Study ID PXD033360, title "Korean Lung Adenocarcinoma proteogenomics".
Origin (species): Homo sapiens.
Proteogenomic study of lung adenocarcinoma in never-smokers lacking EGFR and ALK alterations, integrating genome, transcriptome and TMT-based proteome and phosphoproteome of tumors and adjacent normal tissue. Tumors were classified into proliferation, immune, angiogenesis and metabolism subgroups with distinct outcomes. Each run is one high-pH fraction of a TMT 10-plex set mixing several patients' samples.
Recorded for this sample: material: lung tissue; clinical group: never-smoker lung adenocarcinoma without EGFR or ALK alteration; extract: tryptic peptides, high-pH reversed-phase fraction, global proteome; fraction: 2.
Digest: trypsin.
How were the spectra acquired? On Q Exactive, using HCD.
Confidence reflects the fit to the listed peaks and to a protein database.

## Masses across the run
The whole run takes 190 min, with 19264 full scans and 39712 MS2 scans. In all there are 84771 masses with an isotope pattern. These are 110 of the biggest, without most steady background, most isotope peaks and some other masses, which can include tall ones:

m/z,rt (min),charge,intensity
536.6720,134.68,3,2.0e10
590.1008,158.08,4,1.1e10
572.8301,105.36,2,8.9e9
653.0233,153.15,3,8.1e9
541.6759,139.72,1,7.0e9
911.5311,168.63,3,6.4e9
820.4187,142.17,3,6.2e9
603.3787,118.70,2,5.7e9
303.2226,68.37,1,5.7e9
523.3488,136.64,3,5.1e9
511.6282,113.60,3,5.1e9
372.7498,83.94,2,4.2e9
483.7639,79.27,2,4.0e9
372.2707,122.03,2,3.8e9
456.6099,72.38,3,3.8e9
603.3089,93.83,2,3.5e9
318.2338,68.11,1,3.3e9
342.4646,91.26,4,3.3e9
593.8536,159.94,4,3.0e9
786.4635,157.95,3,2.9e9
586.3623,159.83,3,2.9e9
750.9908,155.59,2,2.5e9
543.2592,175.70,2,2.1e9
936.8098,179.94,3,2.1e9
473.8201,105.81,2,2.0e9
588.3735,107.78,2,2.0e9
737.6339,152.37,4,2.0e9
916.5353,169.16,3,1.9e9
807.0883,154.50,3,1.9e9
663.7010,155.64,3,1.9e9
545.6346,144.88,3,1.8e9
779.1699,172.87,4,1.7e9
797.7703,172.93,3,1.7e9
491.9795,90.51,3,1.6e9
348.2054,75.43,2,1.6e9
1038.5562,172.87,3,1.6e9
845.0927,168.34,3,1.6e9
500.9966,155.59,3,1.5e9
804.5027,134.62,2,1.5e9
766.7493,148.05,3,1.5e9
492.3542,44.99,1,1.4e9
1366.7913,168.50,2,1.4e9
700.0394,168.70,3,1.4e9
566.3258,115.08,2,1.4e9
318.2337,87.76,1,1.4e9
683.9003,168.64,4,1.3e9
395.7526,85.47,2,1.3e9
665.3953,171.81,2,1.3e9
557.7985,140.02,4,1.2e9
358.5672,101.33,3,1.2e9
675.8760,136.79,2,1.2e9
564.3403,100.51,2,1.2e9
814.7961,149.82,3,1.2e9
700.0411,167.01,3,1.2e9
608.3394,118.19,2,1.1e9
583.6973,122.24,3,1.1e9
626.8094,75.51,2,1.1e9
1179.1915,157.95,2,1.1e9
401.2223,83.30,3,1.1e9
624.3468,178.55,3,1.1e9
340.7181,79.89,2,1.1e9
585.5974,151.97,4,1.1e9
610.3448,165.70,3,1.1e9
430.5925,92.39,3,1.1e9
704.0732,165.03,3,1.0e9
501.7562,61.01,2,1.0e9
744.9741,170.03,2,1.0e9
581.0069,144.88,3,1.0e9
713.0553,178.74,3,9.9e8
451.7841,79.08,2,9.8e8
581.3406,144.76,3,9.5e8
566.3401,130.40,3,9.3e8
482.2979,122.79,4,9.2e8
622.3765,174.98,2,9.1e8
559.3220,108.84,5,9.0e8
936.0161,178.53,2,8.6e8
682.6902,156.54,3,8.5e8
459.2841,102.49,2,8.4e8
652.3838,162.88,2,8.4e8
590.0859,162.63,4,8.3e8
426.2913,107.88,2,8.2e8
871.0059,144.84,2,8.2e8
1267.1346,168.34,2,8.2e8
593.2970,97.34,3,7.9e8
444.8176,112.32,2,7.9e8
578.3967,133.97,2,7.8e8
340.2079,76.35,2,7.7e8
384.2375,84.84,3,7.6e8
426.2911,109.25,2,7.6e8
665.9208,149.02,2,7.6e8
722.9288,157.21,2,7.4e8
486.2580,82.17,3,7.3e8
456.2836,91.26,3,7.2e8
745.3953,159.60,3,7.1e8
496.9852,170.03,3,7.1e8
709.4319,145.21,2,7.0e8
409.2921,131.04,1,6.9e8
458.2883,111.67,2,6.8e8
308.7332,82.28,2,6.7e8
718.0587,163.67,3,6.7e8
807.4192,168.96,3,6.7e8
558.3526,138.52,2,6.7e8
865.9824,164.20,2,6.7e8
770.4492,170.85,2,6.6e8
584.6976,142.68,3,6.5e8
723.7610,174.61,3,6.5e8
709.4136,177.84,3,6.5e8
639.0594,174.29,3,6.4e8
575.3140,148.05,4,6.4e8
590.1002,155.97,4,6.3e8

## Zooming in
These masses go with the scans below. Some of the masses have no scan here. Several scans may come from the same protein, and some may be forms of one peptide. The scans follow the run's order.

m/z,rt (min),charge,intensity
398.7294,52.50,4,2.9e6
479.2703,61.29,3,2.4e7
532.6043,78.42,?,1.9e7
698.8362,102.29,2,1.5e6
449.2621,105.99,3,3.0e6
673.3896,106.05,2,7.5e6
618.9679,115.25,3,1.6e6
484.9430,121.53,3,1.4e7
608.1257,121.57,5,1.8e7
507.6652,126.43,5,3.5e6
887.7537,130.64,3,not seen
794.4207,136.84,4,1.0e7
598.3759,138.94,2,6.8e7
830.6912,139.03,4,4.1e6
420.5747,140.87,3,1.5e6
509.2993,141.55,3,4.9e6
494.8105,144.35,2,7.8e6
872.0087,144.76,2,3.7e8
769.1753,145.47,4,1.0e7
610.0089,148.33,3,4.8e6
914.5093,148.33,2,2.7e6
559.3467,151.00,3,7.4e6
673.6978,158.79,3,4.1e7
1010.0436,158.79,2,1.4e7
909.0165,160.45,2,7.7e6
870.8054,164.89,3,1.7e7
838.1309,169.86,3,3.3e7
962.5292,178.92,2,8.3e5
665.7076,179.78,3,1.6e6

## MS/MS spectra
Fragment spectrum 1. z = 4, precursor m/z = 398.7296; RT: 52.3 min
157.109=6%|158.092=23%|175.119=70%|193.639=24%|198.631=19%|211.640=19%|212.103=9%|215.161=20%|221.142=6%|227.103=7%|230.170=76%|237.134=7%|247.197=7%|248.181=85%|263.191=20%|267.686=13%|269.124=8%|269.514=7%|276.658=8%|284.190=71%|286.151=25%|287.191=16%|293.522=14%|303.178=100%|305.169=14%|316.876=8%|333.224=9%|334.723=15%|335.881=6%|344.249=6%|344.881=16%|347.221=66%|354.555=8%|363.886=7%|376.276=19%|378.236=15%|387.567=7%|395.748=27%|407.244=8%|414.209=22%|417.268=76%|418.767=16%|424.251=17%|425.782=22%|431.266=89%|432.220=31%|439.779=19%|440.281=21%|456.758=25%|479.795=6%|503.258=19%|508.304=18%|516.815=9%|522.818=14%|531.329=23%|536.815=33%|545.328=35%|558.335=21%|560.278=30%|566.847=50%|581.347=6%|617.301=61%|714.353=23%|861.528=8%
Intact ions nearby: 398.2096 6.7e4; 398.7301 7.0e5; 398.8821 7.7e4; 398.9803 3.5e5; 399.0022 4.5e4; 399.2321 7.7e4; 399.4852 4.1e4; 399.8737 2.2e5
Plausible peptides:
#1 [+229.1629]-RAPRPAPGGAEQR: near certain, 99%
Ion assignments: 175.119 y1, 303.178 y2, 432.220 y3, 503.258 y4, 560.278 y5, 617.301 y6, 714.353 y7, 193.639 b1 2+, 439.779 b6 2+, 293.522 b6 3+, 516.815 b8 2+, 344.881 b8 3+, 545.328 b9 2+, 363.886 b9 3+, 387.567 b10 3+, 157.109 y1-H2O, 158.092 y1-NH3, 286.151 y2-NH3, 414.209 y3-H2O, 440.281 b2-NH3, 347.221 b4-NH3 2+, 395.748 b5-NH3 2+, 861.528 b6-NH3, 431.266 b6-NH3 2+, 479.795 b7-NH3 2+, 508.304 b8-NH3 2+, 536.815 b9-NH3 2+, 212.103 internal PGG, 230.170 whole tag

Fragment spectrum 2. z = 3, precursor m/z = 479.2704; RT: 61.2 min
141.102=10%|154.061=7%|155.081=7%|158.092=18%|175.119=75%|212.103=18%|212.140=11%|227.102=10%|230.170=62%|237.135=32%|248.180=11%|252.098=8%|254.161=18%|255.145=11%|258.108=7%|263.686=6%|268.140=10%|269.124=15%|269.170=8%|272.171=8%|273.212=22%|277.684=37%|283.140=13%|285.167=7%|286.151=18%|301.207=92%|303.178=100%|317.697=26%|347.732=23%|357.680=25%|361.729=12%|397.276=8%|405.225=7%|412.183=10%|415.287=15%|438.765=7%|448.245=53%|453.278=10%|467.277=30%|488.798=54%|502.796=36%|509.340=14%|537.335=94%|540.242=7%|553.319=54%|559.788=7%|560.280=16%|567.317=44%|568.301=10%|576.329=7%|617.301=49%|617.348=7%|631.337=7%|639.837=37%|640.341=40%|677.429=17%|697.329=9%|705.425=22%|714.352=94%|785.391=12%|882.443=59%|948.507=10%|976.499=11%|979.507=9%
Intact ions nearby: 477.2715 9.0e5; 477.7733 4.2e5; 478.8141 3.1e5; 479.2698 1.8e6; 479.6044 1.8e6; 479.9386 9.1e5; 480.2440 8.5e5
Relative to scan 1, the neutral mass is about 156.10 Da lighter. Recurring here: scan 1's y1, y2, y5, y6 and y7. Shifted by that mass, divided by the ion's charge: that scan's b6 2+ to 361.729 (b5 2+ here), b8 2+ to 438.765 (b7 2+ here), b9 2+ to 467.277 (b8 2+ here).
Plausible peptides:
#1 [+229.1629]-APRPAPGGAEQR: near certain, 99%
Ion assignments: 175.119 y1, 303.178 y2, 560.280 y5, 617.301 y6, 714.352 y7, 357.680 y7 2+, 785.391 y8, 882.443 y9, 568.301 y11 2+, 301.207 b1, 277.684 b3 2+, 361.729 b5 2+, 438.765 b7 2+, 467.277 b8 2+, 502.796 b9 2+, 567.317 b10 2+, 158.092 y1-NH3, 285.167 y2-H2O, 286.151 y2-NH3, 697.329 y7-NH3, 559.788 y11-NH3 2+, 537.335 b3-NH3, 269.170 b3-NH3 2+, 317.697 b4-NH3 2+, 705.425 b5-NH3, 273.212 a1, 155.081 internal PG, 212.103 internal PGG, 254.161 internal PR, 258.108 internal EQ, 283.140 internal APGG, 412.183 internal PGGAE, 540.242 internal PGGAEQ, 576.329 internal PRPAPG, 230.170 whole tag

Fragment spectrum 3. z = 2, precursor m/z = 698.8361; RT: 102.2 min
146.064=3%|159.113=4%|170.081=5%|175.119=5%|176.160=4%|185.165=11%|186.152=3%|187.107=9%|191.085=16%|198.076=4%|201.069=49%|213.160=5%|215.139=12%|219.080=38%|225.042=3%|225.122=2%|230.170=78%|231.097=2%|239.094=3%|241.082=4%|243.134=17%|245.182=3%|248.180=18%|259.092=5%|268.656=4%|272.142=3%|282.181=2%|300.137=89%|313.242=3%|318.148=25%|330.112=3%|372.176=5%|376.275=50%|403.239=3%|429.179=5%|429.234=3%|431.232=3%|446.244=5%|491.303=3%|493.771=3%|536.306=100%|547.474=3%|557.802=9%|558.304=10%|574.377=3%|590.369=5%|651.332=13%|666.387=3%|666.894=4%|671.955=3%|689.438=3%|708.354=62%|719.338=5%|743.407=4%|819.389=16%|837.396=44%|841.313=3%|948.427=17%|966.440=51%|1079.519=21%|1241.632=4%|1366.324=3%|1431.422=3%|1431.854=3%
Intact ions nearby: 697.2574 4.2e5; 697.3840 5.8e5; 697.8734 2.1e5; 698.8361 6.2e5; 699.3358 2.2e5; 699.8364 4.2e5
Plausible peptides:
#1 MSVIEEGDC[+57.0215]K[+229.1629]: near certain, 99%
Ion assignments: 376.275 y1, 536.306 y2, 651.332 y3, 708.354 y4, 837.396 y5, 966.440 y6, 1079.519 y7, 219.080 b2, 318.148 b3, 431.232 b4, 819.389 y5-H2O, 948.427 y6-H2O, 201.069 b2-H2O, 300.137 b3-H2O, 191.085 a2, 403.239 a4, 159.113 internal SV-CO, 185.165 internal VI-CO, 187.107 internal SV, 213.160 internal VI, 215.139 internal IE-CO, 225.122 internal IE-H2O, 231.097 internal EE-CO, 241.082 internal EE-H2O, 243.134 internal IE, 259.092 internal EE, 372.176 internal IEE, 429.234 internal SVIE, 230.170 whole tag

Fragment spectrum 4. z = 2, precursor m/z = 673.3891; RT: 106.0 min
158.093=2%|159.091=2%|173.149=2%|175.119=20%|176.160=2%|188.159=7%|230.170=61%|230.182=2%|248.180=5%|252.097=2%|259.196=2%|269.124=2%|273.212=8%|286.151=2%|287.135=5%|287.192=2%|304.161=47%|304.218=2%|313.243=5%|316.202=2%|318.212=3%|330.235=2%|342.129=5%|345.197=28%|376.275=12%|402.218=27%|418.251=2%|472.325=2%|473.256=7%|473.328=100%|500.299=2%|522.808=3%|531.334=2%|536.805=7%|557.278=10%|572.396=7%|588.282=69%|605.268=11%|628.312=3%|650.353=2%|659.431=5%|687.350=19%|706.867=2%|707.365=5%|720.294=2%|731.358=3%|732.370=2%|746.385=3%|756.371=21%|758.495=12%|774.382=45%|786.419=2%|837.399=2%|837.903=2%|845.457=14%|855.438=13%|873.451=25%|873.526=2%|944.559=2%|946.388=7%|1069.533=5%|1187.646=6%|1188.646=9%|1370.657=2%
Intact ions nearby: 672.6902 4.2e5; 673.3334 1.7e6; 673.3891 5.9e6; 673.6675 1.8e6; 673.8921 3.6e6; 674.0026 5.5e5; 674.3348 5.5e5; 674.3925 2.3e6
Plausible peptides:
#1 [+229.1629]-GDADVSVPK[+229.1629]: near certain, 99%
Ion assignments: 376.275 y1, 473.328 y2, 572.396 y3, 659.431 y4, 758.495 y5, 873.526 y6, 944.559 y7, 287.192 b1, 402.218 b2, 473.256 b3, 588.282 b4, 687.350 b5, 774.382 b6, 873.451 b7, 756.371 b6-H2O, 855.438 b7-H2O, 259.196 a1, 746.385 a6, 845.457 a7, 230.170 whole tag
Probable second peptide in the scan: [+229.1629]-DPDASK[+229.1629]PEDWDER, 3+, precursor 673.33. Ions: 175.119 y1, 304.161 y2, 557.278 b3, 605.268 y4, 628.312 b4, 720.294 y5, 946.388 y7

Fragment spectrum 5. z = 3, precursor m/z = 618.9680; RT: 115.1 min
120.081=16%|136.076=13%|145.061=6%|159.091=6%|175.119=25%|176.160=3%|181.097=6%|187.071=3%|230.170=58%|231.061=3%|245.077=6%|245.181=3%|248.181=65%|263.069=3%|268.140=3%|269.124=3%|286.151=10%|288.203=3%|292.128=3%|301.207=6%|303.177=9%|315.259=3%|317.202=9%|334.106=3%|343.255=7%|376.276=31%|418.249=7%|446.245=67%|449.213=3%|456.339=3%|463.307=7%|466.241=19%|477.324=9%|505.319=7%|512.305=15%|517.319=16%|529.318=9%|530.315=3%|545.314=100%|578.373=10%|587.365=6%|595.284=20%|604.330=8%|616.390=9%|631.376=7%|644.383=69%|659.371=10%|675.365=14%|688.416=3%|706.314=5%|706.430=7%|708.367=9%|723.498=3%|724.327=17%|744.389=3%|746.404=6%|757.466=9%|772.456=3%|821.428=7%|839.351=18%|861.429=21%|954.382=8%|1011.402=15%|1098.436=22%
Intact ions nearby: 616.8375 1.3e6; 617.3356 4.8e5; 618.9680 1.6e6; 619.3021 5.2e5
Plausible peptides:
#1 [+229.1629]-SEVVLSGDDEEYQR: near certain, 99%
Ion assignments: 175.119 y1, 303.177 y2, 466.241 y3, 595.284 y4, 724.327 y5, 839.351 y6, 954.382 y7, 1011.402 y8, 1098.436 y9, 317.202 b1, 446.245 b2, 545.314 b3, 644.383 b4, 757.466 b5, 286.151 y2-NH3, 449.213 y3-NH3, 706.314 y5-H2O, 418.249 a2, 517.319 a3, 616.390 a4, 145.061 internal SG, 231.061 internal DD, 245.077 internal DE, 292.128 internal YQ, 136.076 Imm-Y, 230.170 whole tag

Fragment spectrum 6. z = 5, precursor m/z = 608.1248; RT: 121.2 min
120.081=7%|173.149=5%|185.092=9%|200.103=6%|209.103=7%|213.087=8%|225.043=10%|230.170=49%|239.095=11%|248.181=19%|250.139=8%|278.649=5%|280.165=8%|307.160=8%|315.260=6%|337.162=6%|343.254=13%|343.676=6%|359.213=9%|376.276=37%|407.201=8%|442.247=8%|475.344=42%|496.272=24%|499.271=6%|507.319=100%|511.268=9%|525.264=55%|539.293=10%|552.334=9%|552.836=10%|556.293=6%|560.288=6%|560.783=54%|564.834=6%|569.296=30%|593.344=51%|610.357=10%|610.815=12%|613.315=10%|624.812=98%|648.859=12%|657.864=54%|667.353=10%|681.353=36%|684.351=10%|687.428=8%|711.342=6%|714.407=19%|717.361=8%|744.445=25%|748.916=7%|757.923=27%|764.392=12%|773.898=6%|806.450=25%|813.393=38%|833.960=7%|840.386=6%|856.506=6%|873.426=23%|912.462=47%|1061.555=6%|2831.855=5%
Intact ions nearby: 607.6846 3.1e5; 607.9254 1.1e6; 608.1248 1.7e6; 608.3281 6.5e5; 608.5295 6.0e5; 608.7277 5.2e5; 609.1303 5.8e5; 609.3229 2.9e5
Plausible peptides:
#1 [+229.1629]-M[+15.9949]EGGGAEVHAQLPSLEGDLRGPDVK[+229.1629]: very likely, 85%
Ion assignments: 376.276 y1, 475.344 y2, 687.428 y4, 744.445 y5, 507.319 y7 2+, 564.834 y8 2+, 593.344 y9 2+, 657.864 y10 2+, 714.407 y11 2+, 757.923 y12 2+, 806.450 y13 2+, 648.859 y10-H2O 2+, 748.916 y12-H2O 2+, 442.247 b2-CH4SO, 499.271 b3-CH4SO, 556.293 b4-CH4SO, 613.315 b5-CH4SO, 684.351 b6-CH4SO, 813.393 b7-CH4SO, 912.462 b8-CH4SO, 337.162 internal HAQ, 230.170 whole tag

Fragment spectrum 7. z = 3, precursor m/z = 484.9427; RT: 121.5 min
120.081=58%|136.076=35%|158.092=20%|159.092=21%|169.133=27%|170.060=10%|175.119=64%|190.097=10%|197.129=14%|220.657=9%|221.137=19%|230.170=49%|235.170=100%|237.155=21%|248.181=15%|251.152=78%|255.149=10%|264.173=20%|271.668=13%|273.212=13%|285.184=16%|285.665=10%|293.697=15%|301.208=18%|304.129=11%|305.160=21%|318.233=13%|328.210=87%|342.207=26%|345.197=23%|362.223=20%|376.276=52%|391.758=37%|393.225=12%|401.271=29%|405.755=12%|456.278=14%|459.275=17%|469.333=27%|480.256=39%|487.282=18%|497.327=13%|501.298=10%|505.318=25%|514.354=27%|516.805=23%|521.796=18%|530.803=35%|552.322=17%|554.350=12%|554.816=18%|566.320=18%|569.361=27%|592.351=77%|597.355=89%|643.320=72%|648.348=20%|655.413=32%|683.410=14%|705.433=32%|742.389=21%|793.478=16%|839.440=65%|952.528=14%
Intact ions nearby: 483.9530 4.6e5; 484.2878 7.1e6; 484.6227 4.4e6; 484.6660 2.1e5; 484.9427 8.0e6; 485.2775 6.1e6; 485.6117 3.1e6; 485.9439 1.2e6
Plausible peptides:
#1 [+229.1629]-DRIPVYSAFR: near certain, 99%
Ion assignments: 175.119 y1, 393.225 y3, 480.256 y4, 643.320 y5, 742.389 y6, 839.440 y7, 952.528 y8, 554.816 y9 2+, 345.197 b1, 501.298 b2, 251.152 b2 2+, 405.755 b5 2+, 487.282 b6 2+, 530.803 b7 2+, 566.320 b8 2+, 158.092 y1-NH3, 305.160 y2-NH3, 597.355 b3-NH3, 793.478 b5-NH3, 521.796 b7-H2O 2+, 169.133 internal PV-CO, 197.129 internal PV, 120.081 Imm-F, 136.076 Imm-Y, 230.170 whole tag

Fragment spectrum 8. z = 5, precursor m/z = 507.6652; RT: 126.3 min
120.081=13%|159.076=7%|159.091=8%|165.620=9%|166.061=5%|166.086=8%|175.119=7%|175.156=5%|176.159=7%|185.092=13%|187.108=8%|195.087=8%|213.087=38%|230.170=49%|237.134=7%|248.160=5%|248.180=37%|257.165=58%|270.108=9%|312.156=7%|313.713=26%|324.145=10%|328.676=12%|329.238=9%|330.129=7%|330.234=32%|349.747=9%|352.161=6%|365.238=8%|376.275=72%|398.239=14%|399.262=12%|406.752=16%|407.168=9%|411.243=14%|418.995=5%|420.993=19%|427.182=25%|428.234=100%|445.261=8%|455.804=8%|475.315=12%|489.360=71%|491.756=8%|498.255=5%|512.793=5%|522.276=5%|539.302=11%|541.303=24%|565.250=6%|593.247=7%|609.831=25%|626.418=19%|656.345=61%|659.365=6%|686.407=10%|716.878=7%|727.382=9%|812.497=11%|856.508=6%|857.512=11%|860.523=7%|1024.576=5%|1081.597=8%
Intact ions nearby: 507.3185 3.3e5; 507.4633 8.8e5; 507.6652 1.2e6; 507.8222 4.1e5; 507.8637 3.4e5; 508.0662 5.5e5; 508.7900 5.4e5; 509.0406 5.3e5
Plausible peptides:
#1 [+229.1629]-M[+15.9949]DIDAPDVDVHGPDWHLK[+229.1629]: very likely, 85%
Ion assignments: 376.275 y1, 489.360 y2, 626.418 y3, 313.713 y3 2+, 812.497 y4, 406.752 y4 2+, 1024.576 y6, 512.793 y6 2+, 1081.597 y7, 541.303 y7 2+, 609.831 y8 2+, 659.365 y9 2+, 716.878 y10 2+, 398.239 y4-NH3 2+, 428.234 b2-CH4SO, 656.345 b4-CH4SO, 727.382 b5-CH4SO, 270.108 internal GPD, 312.156 internal PDV, 330.129 internal DVD, 352.161 internal DVH, 407.168 internal HGPD, 427.182 internal PDVD, 159.091 Imm-W, 230.170 whole tag

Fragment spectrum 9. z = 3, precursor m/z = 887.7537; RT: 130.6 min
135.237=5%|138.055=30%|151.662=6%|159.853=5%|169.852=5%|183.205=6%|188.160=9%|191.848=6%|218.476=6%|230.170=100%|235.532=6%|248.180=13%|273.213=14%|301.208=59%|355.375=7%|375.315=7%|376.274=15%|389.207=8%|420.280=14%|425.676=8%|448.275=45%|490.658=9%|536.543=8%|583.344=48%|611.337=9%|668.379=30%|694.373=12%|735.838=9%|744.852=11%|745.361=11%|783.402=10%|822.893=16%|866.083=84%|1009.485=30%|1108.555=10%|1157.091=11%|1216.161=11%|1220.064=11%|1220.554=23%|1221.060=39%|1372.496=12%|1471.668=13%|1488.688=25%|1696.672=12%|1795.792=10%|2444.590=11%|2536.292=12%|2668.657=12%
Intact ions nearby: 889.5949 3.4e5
Plausible peptides:
#1 [+229.1629]-AFYM[+15.9949]EEGVPYC[+57.0215]ERDYEK[+229.1629] selected as M+1: near certain, 99%
Ion assignments: 376.274 y1, 668.379 y3, 783.402 y4, 1488.688 y9, 744.852 y9 2+, 822.893 y11 2+, 301.208 b1, 448.275 b2, 611.337 b3, 1471.668 y9-NH3, 735.838 y9-H2O 2+, 694.373 b4-CH4SO, 1009.485 b7-CH4SO, 273.213 a1, 420.280 a2, 583.344 a3, 866.083 precursor-CH4SO 3+, 230.170 whole tag

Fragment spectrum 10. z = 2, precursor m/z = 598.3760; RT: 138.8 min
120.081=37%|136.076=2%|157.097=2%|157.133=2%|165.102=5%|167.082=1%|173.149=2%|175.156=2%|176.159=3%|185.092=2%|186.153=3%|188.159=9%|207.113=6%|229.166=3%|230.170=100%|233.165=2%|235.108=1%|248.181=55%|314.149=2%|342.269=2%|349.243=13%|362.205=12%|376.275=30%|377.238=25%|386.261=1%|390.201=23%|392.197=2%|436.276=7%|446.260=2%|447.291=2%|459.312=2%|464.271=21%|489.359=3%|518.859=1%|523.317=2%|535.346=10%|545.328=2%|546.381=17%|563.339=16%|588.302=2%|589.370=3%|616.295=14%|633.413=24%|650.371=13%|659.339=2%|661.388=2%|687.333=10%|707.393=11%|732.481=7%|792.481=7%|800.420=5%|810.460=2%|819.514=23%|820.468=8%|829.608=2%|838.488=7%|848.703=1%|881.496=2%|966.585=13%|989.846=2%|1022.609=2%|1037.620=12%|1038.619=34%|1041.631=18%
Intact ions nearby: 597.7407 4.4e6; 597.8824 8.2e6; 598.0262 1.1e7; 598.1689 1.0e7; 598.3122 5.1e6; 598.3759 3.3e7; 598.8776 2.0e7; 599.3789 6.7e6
Plausible peptides:
#1 [+229.1629]-FSVSGLK[+229.1629]: near certain, 99%
Ion assignments: 376.275 y1, 489.359 y2, 546.381 y3, 633.413 y4, 732.481 y5, 819.514 y6, 377.238 b1, 464.271 b2, 563.339 b3, 650.371 b4, 707.393 b5, 446.260 b2-H2O, 545.328 b3-H2O, 349.243 a1, 436.276 a2, 535.346 a3, 589.370 precursor-H2O 2+, 120.081 Imm-F, 230.170 whole tag

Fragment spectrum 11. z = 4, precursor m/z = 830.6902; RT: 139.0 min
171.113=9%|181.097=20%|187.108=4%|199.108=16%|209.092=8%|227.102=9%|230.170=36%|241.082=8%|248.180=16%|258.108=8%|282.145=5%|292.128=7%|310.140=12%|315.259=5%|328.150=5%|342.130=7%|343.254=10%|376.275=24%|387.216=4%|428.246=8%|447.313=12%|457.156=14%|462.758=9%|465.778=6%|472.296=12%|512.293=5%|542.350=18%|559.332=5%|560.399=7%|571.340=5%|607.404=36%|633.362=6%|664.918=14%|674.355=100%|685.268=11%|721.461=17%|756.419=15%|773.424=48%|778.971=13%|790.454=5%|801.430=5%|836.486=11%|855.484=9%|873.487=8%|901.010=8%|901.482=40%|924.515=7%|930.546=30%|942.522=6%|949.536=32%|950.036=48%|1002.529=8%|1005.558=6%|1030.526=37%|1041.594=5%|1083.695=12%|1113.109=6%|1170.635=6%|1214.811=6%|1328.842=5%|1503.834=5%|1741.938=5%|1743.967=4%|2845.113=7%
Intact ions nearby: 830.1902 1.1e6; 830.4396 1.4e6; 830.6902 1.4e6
Plausible peptides:
#1 [+229.1629]-IESDVQEPTEPEDDLDIM[+15.9949]LGNK[+229.1629]K[+229.1629] selected as M+1: likely, 80%
#2 [+229.1629]-IESDVQEP[+15.9949]TEPEDDLDIMLGNK[+229.1629]K[+229.1629] selected as M+1: long shot, 5%
#3 [+229.1629]-IESDVQEPTEP[+15.9949]EDDLDIMLGNK[+229.1629]K[+229.1629] selected as M+1: long shot, 5%
Ion assignments under the best match: 376.275 y1, 343.254 b1, 472.296 b2, 559.332 b3, 674.355 b4, 773.424 b5, 901.482 b6, 1030.526 b7, 315.259 a1, 873.487 a6, 1002.529 a7, 310.140 internal EPT-H2O, 328.150 internal EPT, 342.130 internal PED, 457.156 internal PEDD, 685.268 internal PEDDLD, 230.170 whole tag

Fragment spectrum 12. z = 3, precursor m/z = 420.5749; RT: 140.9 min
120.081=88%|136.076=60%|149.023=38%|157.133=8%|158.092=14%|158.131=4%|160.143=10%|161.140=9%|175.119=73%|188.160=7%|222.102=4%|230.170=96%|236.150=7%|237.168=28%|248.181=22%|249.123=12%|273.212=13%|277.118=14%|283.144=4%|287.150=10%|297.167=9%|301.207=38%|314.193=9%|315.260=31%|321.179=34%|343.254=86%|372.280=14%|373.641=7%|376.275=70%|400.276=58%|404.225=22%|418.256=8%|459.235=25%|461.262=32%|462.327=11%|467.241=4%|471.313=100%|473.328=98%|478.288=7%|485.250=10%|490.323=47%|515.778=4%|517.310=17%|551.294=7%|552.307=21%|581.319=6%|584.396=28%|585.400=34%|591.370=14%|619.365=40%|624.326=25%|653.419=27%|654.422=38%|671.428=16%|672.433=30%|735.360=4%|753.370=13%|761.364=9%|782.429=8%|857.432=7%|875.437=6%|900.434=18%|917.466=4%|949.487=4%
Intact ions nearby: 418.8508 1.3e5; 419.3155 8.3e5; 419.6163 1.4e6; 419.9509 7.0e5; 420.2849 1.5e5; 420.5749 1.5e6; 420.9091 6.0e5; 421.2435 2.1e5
Plausible peptides:
#1 [+229.1629]-IFEYFRR: near certain, 98%
Ion assignments: 175.119 y1, 478.288 y3, 321.179 y4 2+, 917.466 y6, 459.235 y6 2+, 343.254 b1, 490.323 b2, 619.365 b3, 782.429 b4, 158.092 y1-NH3, 314.193 y2-NH3, 461.262 y3-NH3, 624.326 y4-NH3, 753.370 y5-NH3, 900.434 y6-NH3, 315.260 a1, 462.327 a2, 591.370 a3, 467.241 internal YFR, 120.081 Imm-F, 136.076 Imm-Y, 230.170 whole tag

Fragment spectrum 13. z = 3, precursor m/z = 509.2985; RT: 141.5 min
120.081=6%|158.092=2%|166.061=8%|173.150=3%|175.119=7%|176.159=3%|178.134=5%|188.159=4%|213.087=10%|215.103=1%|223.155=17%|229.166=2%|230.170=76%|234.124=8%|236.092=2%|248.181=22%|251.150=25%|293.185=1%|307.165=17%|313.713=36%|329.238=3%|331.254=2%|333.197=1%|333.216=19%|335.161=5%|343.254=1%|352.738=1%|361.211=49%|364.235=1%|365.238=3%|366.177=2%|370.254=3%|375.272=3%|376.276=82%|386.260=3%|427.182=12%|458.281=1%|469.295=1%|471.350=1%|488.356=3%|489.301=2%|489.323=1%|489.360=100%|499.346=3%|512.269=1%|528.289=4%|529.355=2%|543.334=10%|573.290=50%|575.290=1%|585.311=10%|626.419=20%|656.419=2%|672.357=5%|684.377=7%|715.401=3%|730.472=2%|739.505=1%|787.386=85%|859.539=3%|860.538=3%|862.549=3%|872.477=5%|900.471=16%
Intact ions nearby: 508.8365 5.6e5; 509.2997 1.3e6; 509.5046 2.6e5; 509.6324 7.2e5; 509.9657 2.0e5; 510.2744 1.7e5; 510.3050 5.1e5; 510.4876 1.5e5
Plausible peptides:
#1 [+229.1629]-MPDVDLHLK[+229.1629]: near certain, 99%
Ion assignments: 376.276 y1, 489.360 y2, 626.419 y3, 313.713 y3 2+, 739.505 y4, 370.254 y4 2+, 361.211 b1, 573.290 b3, 672.357 b4, 787.386 b5, 900.471 b6, 471.350 y2-H2O, 333.216 a1, 872.477 a6, 213.087 internal PD, 215.103 internal DV, 223.155 internal LH-CO, 251.150 internal LH, 364.235 internal LHL, 366.177 internal DLH, 427.182 internal PDVD, 230.170 whole tag

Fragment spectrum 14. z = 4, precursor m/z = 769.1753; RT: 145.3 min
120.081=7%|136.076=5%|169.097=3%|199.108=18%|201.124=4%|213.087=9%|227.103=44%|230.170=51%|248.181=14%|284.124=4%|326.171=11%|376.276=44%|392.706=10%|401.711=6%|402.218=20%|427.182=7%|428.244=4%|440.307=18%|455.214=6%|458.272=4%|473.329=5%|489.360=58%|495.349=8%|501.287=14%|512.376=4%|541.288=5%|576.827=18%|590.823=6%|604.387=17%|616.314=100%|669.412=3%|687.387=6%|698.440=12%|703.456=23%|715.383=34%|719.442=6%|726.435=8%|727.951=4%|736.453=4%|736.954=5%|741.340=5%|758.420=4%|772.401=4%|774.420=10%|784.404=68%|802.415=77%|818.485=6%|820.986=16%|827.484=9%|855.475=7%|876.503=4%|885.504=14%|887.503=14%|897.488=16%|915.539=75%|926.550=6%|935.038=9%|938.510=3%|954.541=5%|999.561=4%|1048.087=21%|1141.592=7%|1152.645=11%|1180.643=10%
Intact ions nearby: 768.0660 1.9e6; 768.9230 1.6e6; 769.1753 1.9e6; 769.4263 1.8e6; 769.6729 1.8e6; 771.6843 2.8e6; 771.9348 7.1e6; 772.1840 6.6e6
Plausible peptides:
#1 [+229.1629]-GDVDVSLPEVEGEM[+15.9949]K[+229.1629]VPDVDIK[+229.1629]: very likely, 90%
Ion assignments: 376.276 y1, 489.360 y2, 604.387 y3, 703.456 y4, 818.485 y5, 915.539 y6, 458.272 y6 2+, 402.218 b2, 501.287 b3, 616.314 b4, 715.383 b5, 802.415 b6, 1141.592 b9, 784.404 b6-H2O, 897.488 b7-H2O, 687.387 a5, 774.420 a6, 199.108 internal PE-CO, 201.124 internal SL, 213.087 internal PD, 227.103 internal PE, 326.171 internal PEV, 427.182 internal PDVD, 455.214 internal PEVE, 669.412 internal K[+229.1629]VPD, 230.170 whole tag

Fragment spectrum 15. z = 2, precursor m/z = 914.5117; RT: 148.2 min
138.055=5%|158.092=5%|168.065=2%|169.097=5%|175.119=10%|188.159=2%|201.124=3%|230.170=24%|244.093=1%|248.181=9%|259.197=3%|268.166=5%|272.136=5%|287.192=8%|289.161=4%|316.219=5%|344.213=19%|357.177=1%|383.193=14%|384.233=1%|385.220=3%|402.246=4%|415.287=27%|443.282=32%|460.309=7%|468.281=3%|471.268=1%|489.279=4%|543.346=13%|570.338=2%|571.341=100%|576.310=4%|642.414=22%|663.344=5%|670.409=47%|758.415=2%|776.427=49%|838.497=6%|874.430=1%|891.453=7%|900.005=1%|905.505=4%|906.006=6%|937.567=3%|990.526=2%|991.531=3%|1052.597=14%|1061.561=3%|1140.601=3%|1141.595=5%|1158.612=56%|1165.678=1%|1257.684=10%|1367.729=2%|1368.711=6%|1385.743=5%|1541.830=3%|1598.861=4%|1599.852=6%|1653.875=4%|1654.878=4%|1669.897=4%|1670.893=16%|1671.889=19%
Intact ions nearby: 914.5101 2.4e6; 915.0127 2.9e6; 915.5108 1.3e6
Plausible peptides:
#1 [+229.1629]-GGVQVPAVDISSSLGGR: near certain, 99%
Ion assignments: 175.119 y1, 289.161 y3, 402.246 y4, 489.279 y5, 576.310 y6, 663.344 y7, 776.427 y8, 891.453 y9, 990.526 y10, 1061.561 y11, 1158.612 y12, 1257.684 y13, 1385.743 y14, 1541.830 y16, 287.192 b1, 344.213 b2, 443.282 b3, 571.341 b4, 670.409 b5, 838.497 b7, 937.567 b8, 1052.597 b9, 1165.678 b10, 158.092 y1-NH3, 272.136 y3-NH3, 384.233 y4-H2O, 385.220 y4-NH3, 471.268 y5-H2O, 758.415 y8-H2O, 874.430 y9-NH3, 1140.601 y12-H2O, 1141.595 y12-NH3, 1367.729 y14-H2O, 1368.711 y14-NH3, 259.197 a1, 316.219 a2, 415.287 a3, 543.346 a4, 642.414 a5, 905.505 precursor-H2O 2+, 169.097 internal PA, 201.124 internal IS, 268.166 internal VPA, 383.193 internal PAVD, 230.170 whole tag, 906.006 precursor-H2O 2+ 13C, 991.531 y10 13C

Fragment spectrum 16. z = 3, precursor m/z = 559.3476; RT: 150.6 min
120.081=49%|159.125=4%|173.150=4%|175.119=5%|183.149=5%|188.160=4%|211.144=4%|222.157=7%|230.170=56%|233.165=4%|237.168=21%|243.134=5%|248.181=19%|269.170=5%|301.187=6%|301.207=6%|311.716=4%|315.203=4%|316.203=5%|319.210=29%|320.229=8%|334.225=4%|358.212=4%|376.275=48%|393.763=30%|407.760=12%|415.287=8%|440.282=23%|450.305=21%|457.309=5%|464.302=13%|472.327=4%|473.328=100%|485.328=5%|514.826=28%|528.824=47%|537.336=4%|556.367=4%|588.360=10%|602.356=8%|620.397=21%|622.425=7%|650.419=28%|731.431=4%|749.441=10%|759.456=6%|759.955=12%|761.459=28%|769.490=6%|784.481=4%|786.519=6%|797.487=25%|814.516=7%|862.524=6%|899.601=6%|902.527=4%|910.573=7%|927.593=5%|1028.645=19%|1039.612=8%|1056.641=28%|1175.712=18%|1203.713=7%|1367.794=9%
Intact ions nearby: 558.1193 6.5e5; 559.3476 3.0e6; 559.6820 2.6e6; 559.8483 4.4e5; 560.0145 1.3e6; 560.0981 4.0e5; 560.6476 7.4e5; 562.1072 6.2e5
Plausible peptides:
#1 [+229.1629]-ARPLFLEFPK[+229.1629]: near certain, 99%
Ion assignments: 376.275 y1, 473.328 y2, 237.168 y2 2+, 620.397 y3, 749.441 y4, 862.524 y5, 301.207 b1, 457.309 b2, 334.225 b4 2+, 814.516 b5, 407.760 b5 2+, 927.593 b6, 464.302 b6 2+, 1056.641 b7, 528.824 b7 2+, 1203.713 b8, 602.356 b8 2+, 731.431 y4-H2O, 440.282 b2-NH3, 537.336 b3-NH3, 269.170 b3-NH3 2+, 650.419 b4-NH3, 797.487 b5-NH3, 910.573 b6-NH3, 1039.612 b7-NH3, 786.519 a5, 899.601 a6, 1028.645 a7, 1175.712 a8, 183.149 internal PL-CO, 211.144 internal PL, 243.134 internal LE, 358.212 internal PLF, 120.081 Imm-F, 230.170 whole tag

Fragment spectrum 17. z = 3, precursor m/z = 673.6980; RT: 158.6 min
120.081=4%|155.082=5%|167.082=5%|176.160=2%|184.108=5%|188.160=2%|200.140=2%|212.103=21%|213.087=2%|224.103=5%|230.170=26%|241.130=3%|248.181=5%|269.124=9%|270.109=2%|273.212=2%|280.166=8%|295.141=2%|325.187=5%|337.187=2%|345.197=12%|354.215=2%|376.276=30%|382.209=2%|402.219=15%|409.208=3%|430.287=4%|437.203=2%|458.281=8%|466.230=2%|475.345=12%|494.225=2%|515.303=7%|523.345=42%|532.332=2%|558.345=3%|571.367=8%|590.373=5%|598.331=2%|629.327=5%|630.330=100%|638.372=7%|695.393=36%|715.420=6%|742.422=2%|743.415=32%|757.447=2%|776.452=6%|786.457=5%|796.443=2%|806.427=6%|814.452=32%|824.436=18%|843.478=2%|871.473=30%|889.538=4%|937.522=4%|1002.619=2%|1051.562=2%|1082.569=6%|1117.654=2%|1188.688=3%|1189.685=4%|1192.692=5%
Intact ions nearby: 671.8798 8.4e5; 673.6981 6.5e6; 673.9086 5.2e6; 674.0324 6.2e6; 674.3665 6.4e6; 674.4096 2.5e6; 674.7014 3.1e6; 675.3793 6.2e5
Plausible peptides:
#1 [+229.1629]-GDLDIAGPNLEGDFK[+229.1629]: near certain, 99%
Ion assignments: 376.276 y1, 523.345 y2, 638.372 y3, 695.393 y4, 824.436 y5, 937.522 y6, 1051.562 y7, 402.219 b2, 515.303 b3, 630.330 b4, 743.415 b5, 814.452 b6, 871.473 b7, 1082.569 b9, 806.427 y5-H2O, 796.443 b6-H2O, 715.420 a5, 786.457 a6, 843.478 a7, 155.082 internal GP, 184.108 internal PN-CO, 212.103 internal PN, 269.124 internal GPN, 325.187 internal PNL, 382.209 internal GPNL, 120.081 Imm-F, 230.170 whole tag

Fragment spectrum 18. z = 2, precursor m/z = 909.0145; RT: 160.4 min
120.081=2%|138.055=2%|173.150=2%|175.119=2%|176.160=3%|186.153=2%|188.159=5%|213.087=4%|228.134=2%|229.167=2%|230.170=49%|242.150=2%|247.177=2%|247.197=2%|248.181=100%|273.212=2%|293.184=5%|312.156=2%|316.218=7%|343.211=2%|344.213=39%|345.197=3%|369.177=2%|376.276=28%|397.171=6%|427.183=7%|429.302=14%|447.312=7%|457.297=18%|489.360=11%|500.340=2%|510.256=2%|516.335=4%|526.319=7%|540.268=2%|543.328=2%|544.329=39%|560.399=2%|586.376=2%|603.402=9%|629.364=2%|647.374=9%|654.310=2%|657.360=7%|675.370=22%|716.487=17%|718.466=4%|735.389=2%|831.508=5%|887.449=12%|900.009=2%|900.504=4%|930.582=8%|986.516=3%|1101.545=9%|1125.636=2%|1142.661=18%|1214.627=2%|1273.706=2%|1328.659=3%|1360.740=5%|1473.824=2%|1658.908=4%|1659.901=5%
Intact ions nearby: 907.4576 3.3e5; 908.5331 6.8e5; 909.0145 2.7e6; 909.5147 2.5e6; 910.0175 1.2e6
Plausible peptides:
#1 [+229.1629]-NISMPDVDLNLK[+229.1629]: near certain, 99%
Ion assignments: 376.276 y1, 489.360 y2, 603.402 y3, 716.487 y4, 831.508 y5, 930.582 y6, 1142.661 y8, 1273.706 y9, 1360.740 y10, 1473.824 y11, 344.213 b1, 457.297 b2, 544.329 b3, 675.370 b4, 887.449 b6, 986.516 b7, 1101.545 b8, 1214.627 b9, 586.376 y3-NH3, 1125.636 y8-NH3, 526.319 b3-H2O, 657.360 b4-H2O, 316.218 a1, 429.302 a2, 516.335 a3, 647.374 a4, 900.009 precursor-H2O 2+, 900.504 precursor-NH3 2+, 213.087 internal PD, 228.134 internal LN, 312.156 internal PDV, 427.183 internal PDVD, 540.268 internal PDVDL, 654.310 internal PDVDLN, 230.170 whole tag

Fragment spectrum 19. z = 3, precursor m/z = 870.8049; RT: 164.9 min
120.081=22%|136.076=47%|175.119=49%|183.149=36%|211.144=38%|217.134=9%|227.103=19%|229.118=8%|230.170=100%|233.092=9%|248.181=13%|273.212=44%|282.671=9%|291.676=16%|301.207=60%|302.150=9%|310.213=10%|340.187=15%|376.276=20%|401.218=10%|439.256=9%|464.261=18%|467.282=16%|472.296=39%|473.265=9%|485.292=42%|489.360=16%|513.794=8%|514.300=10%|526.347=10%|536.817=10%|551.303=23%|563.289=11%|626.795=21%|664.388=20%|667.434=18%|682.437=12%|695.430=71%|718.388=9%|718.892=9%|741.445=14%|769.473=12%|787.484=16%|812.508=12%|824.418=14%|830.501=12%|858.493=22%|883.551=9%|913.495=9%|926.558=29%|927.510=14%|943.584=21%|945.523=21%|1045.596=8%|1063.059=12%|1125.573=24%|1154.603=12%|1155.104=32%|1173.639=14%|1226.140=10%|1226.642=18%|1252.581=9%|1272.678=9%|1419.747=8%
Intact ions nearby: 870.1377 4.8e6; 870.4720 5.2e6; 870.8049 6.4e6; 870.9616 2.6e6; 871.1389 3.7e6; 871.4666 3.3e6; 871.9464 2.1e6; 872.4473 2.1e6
Plausible peptides:
#1 [+229.1629]-APSPLYSVEFSEEPFGVIVRR selected as M+2: very likely, 90%
Ion assignments: 175.119 y1, 943.584 y8, 472.296 y8 2+, 536.817 y9 2+, 718.388 y12 2+, 1154.603 y20 2+, 301.207 b1, 485.292 b3, 695.430 b5, 858.493 b6, 945.523 b7, 1173.639 b9, 526.347 y4-NH3, 682.437 y6-NH3, 926.558 y8-NH3, 467.282 b3-H2O, 927.510 b7-H2O, 273.212 a1, 667.434 a5, 830.501 a6, 183.149 internal PL-CO, 211.144 internal PL, 227.103 internal EP, 229.118 internal VE, 302.150 internal PFG, 401.218 internal PFGV, 514.300 internal PFGVI, 120.081 Imm-F, 136.076 Imm-Y, 230.170 whole tag, 718.892 y12 2+ 13C, 1155.104 y20 2+ 13C

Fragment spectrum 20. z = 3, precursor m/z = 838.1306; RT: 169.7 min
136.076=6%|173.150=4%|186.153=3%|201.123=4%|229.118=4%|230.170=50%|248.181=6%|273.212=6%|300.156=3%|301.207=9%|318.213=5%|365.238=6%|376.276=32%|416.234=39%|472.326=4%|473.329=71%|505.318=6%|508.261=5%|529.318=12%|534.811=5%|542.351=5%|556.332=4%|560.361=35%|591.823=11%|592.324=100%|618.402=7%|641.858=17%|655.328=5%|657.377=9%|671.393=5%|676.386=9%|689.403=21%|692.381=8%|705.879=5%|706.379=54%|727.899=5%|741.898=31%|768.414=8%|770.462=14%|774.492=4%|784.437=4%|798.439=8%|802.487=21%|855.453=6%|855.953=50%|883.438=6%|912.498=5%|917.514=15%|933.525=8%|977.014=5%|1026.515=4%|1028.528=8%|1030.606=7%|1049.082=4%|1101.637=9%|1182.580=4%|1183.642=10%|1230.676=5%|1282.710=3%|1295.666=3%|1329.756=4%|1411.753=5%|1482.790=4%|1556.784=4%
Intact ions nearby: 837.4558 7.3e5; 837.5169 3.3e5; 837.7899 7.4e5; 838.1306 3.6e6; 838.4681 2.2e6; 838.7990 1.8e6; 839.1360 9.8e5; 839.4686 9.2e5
Plausible peptides:
#1 [+229.1629]-LENALYLC[+57.0215]DLSNTGVLEK[+229.1629] selected as M+2: likely, 75%
Ion assignments: 376.276 y1, 505.318 y2, 618.402 y3, 774.492 y5, 657.377 b4, 770.462 b5, 933.525 b6, 136.076 Imm-Y, 230.170 whole tag

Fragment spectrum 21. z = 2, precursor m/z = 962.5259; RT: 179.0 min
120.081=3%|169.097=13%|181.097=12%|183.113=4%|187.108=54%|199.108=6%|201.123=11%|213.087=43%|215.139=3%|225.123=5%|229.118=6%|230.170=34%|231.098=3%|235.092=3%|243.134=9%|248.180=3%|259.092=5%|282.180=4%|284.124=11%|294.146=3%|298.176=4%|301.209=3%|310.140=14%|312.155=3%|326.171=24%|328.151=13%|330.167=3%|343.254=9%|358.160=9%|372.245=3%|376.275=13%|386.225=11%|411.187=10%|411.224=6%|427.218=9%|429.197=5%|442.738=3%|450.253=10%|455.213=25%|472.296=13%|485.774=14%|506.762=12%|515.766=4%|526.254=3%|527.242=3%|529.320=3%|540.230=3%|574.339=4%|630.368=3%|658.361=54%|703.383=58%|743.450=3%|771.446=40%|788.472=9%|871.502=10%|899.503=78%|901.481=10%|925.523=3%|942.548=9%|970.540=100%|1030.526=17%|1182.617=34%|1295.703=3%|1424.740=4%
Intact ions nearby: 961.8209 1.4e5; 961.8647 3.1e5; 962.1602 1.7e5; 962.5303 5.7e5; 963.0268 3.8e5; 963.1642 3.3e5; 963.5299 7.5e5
Plausible peptides:
#1 [+229.1629]-LEGELQAPDLELSLPA: near certain, 99%
Ion assignments: 187.108 y2, 343.254 b1, 472.296 b2, 529.320 b3, 658.361 b4, 771.446 b5, 899.503 b6, 970.540 b7, 1182.617 b9, 1295.703 b10, 1424.740 b11, 169.097 y2-H2O, 282.180 y3-H2O, 630.368 a4, 743.450 a5, 871.502 a6, 942.548 a7, 183.113 internal LS-H2O, 201.123 internal LS, 213.087 internal PD, 215.139 internal EL-CO, 225.123 internal EL-H2O, 229.118 internal DL, 243.134 internal EL, 284.124 internal APD, 298.176 internal SLP, 312.155 internal ELS-H2O, 326.171 internal PDL, 330.167 internal ELS, 358.160 internal DLE, 429.197 internal EGEL, 455.213 internal PDLE, 230.170 whole tag

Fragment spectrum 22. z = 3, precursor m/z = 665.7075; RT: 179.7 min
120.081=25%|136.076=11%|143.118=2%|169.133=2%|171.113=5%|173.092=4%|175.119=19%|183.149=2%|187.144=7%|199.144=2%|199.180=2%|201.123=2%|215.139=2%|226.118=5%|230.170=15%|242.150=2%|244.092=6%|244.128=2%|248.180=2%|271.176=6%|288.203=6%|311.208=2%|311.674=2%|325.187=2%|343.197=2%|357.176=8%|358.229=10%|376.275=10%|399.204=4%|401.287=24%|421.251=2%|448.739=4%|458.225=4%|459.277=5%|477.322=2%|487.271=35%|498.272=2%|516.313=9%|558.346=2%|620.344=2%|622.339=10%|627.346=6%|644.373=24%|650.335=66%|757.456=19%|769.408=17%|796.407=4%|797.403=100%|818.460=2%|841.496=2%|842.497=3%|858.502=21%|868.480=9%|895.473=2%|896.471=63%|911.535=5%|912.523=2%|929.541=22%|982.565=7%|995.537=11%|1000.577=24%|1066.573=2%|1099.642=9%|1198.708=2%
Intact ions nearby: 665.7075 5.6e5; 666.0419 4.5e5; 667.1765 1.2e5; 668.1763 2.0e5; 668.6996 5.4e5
Plausible peptides:
#1 [+229.1629]-QEYFVVAATLQDIIR: near certain, 99%
Ion assignments: 175.119 y1, 288.203 y2, 401.287 y3, 516.313 y4, 644.373 y5, 757.456 y6, 858.502 y7, 929.541 y8, 1000.577 y9, 1099.642 y10, 1198.708 y11, 358.229 b1, 487.271 b2, 650.335 b3, 797.403 b4, 896.471 b5, 995.537 b6, 1066.573 b7, 271.176 y2-NH3, 627.346 y5-NH3, 911.535 y8-H2O, 912.523 y8-NH3, 982.565 y9-H2O, 459.277 a2, 622.339 a3, 769.408 a4, 868.480 a5, 143.118 internal VA-CO, 171.113 internal VA, 173.092 internal AT, 187.144 internal TL-CO, 199.144 internal VV, 215.139 internal TL, 226.118 internal AAT-H2O, 242.150 internal LQ, 244.092 internal QD, 244.128 internal AAT, 325.187 internal TLQ-H2O, 343.197 internal TLQ, 357.176 internal LQD, 458.225 internal TLQD, 120.081 Imm-F, 136.076 Imm-Y, 230.170 whole tag

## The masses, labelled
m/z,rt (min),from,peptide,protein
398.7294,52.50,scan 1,[+229.1629]-RAPRPAPGGAEQR,ENDOD1
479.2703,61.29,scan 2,[+229.1629]-APRPAPGGAEQR,ENDOD1
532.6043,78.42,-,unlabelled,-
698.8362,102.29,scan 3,MSVIEEGDC[+57.0215]K[+229.1629],PYGB
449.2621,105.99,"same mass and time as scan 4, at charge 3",[+229.1629]-GDADVSVPK[+229.1629],AHNAK
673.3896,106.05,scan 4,[+229.1629]-GDADVSVPK[+229.1629],AHNAK
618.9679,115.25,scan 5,[+229.1629]-SEVVLSGDDEEYQR,AHNAK
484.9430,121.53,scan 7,[+229.1629]-DRIPVYSAFR,ENDOD1
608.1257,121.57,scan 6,[+229.1629]-M[+15.9949]EGGGAEVHAQLPSLEGDLRGPDVK[+229.1629],AHNAK
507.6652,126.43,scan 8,[+229.1629]-M[+15.9949]DIDAPDVDVHGPDWHLK[+229.1629],AHNAK
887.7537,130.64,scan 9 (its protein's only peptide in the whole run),[+229.1629]-AFYM[+15.9949]EEGVPYC[+57.0215]ERDYEK[+229.1629] selected as M+1,PDLIM7 (rests on one peptide)
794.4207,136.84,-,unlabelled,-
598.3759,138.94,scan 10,[+229.1629]-FSVSGLK[+229.1629],AHNAK (or a close relative)
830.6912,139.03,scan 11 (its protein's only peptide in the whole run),[+229.1629]-IESDVQEPTEPEDDLDIM[+15.9949]LGNK[+229.1629]K[+229.1629] selected as M+1 (site uncertain),EIF2S2 (rests on one peptide)
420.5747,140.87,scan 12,[+229.1629]-IFEYFRR,CLCN7
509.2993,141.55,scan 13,[+229.1629]-MPDVDLHLK[+229.1629],AHNAK
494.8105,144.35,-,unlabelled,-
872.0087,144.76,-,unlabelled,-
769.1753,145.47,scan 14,[+229.1629]-GDVDVSLPEVEGEM[+15.9949]K[+229.1629]VPDVDIK[+229.1629],AHNAK
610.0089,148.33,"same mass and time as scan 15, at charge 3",[+229.1629]-GGVQVPAVDISSSLGGR,AHNAK
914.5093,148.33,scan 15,[+229.1629]-GGVQVPAVDISSSLGGR,AHNAK
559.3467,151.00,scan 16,[+229.1629]-ARPLFLEFPK[+229.1629],GAA
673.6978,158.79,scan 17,[+229.1629]-GDLDIAGPNLEGDFK[+229.1629],AHNAK
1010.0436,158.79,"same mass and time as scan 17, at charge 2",[+229.1629]-GDLDIAGPNLEGDFK[+229.1629],AHNAK
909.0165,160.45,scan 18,[+229.1629]-NISMPDVDLNLK[+229.1629],AHNAK
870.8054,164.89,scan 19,[+229.1629]-APSPLYSVEFSEEPFGVIVRR selected as M+2,GAA
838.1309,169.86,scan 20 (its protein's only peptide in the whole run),[+229.1629]-LENALYLC[+57.0215]DLSNTGVLEK[+229.1629] selected as M+2 (uncertain),"C1orf87, if the peptide is right (rests on one peptide)"
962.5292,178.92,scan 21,[+229.1629]-LEGELQAPDLELSLPA,AHNAK
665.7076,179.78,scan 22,[+229.1629]-QEYFVVAATLQDIIR,PYGB (or a close relative)

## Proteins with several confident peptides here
- Scans 1, 2 and 7: 3 peptides of Endonuclease domain-containing 1 protein (ENDOD1, O94919). These scans cover residues 73-94 of its 500 residues.
- Scans 3 and 22: 2 peptides of Glycogen phosphorylase, brain form (PYGB, P11216). These scans cover residues 296-310 and 429-438 of its 843 residues. 1 of the peptides could also come from a close relative.
- Scans 4, 5, 6, 8, 10, 13, 14, 15, 17, 18 and 21: 11 peptides of Neuroblast differentiation-associated protein AHNAK (AHNAK, Q09666). These scans cover residues 110-123, 271-287, 820-828, 1339-1360, 1871-1879, 2030-2047, 2452-2463, 3431-3445, 3482-3488, 5113-5128 and 5248-5272 of its 5890 residues. 1 of the peptides could also come from a close relative.
- Scans 16 and 19: 2 peptides of Lysosomal alpha-glucosidase (GAA, P10253). These scans cover residues 204-224 and 724-733 of its 952 residues.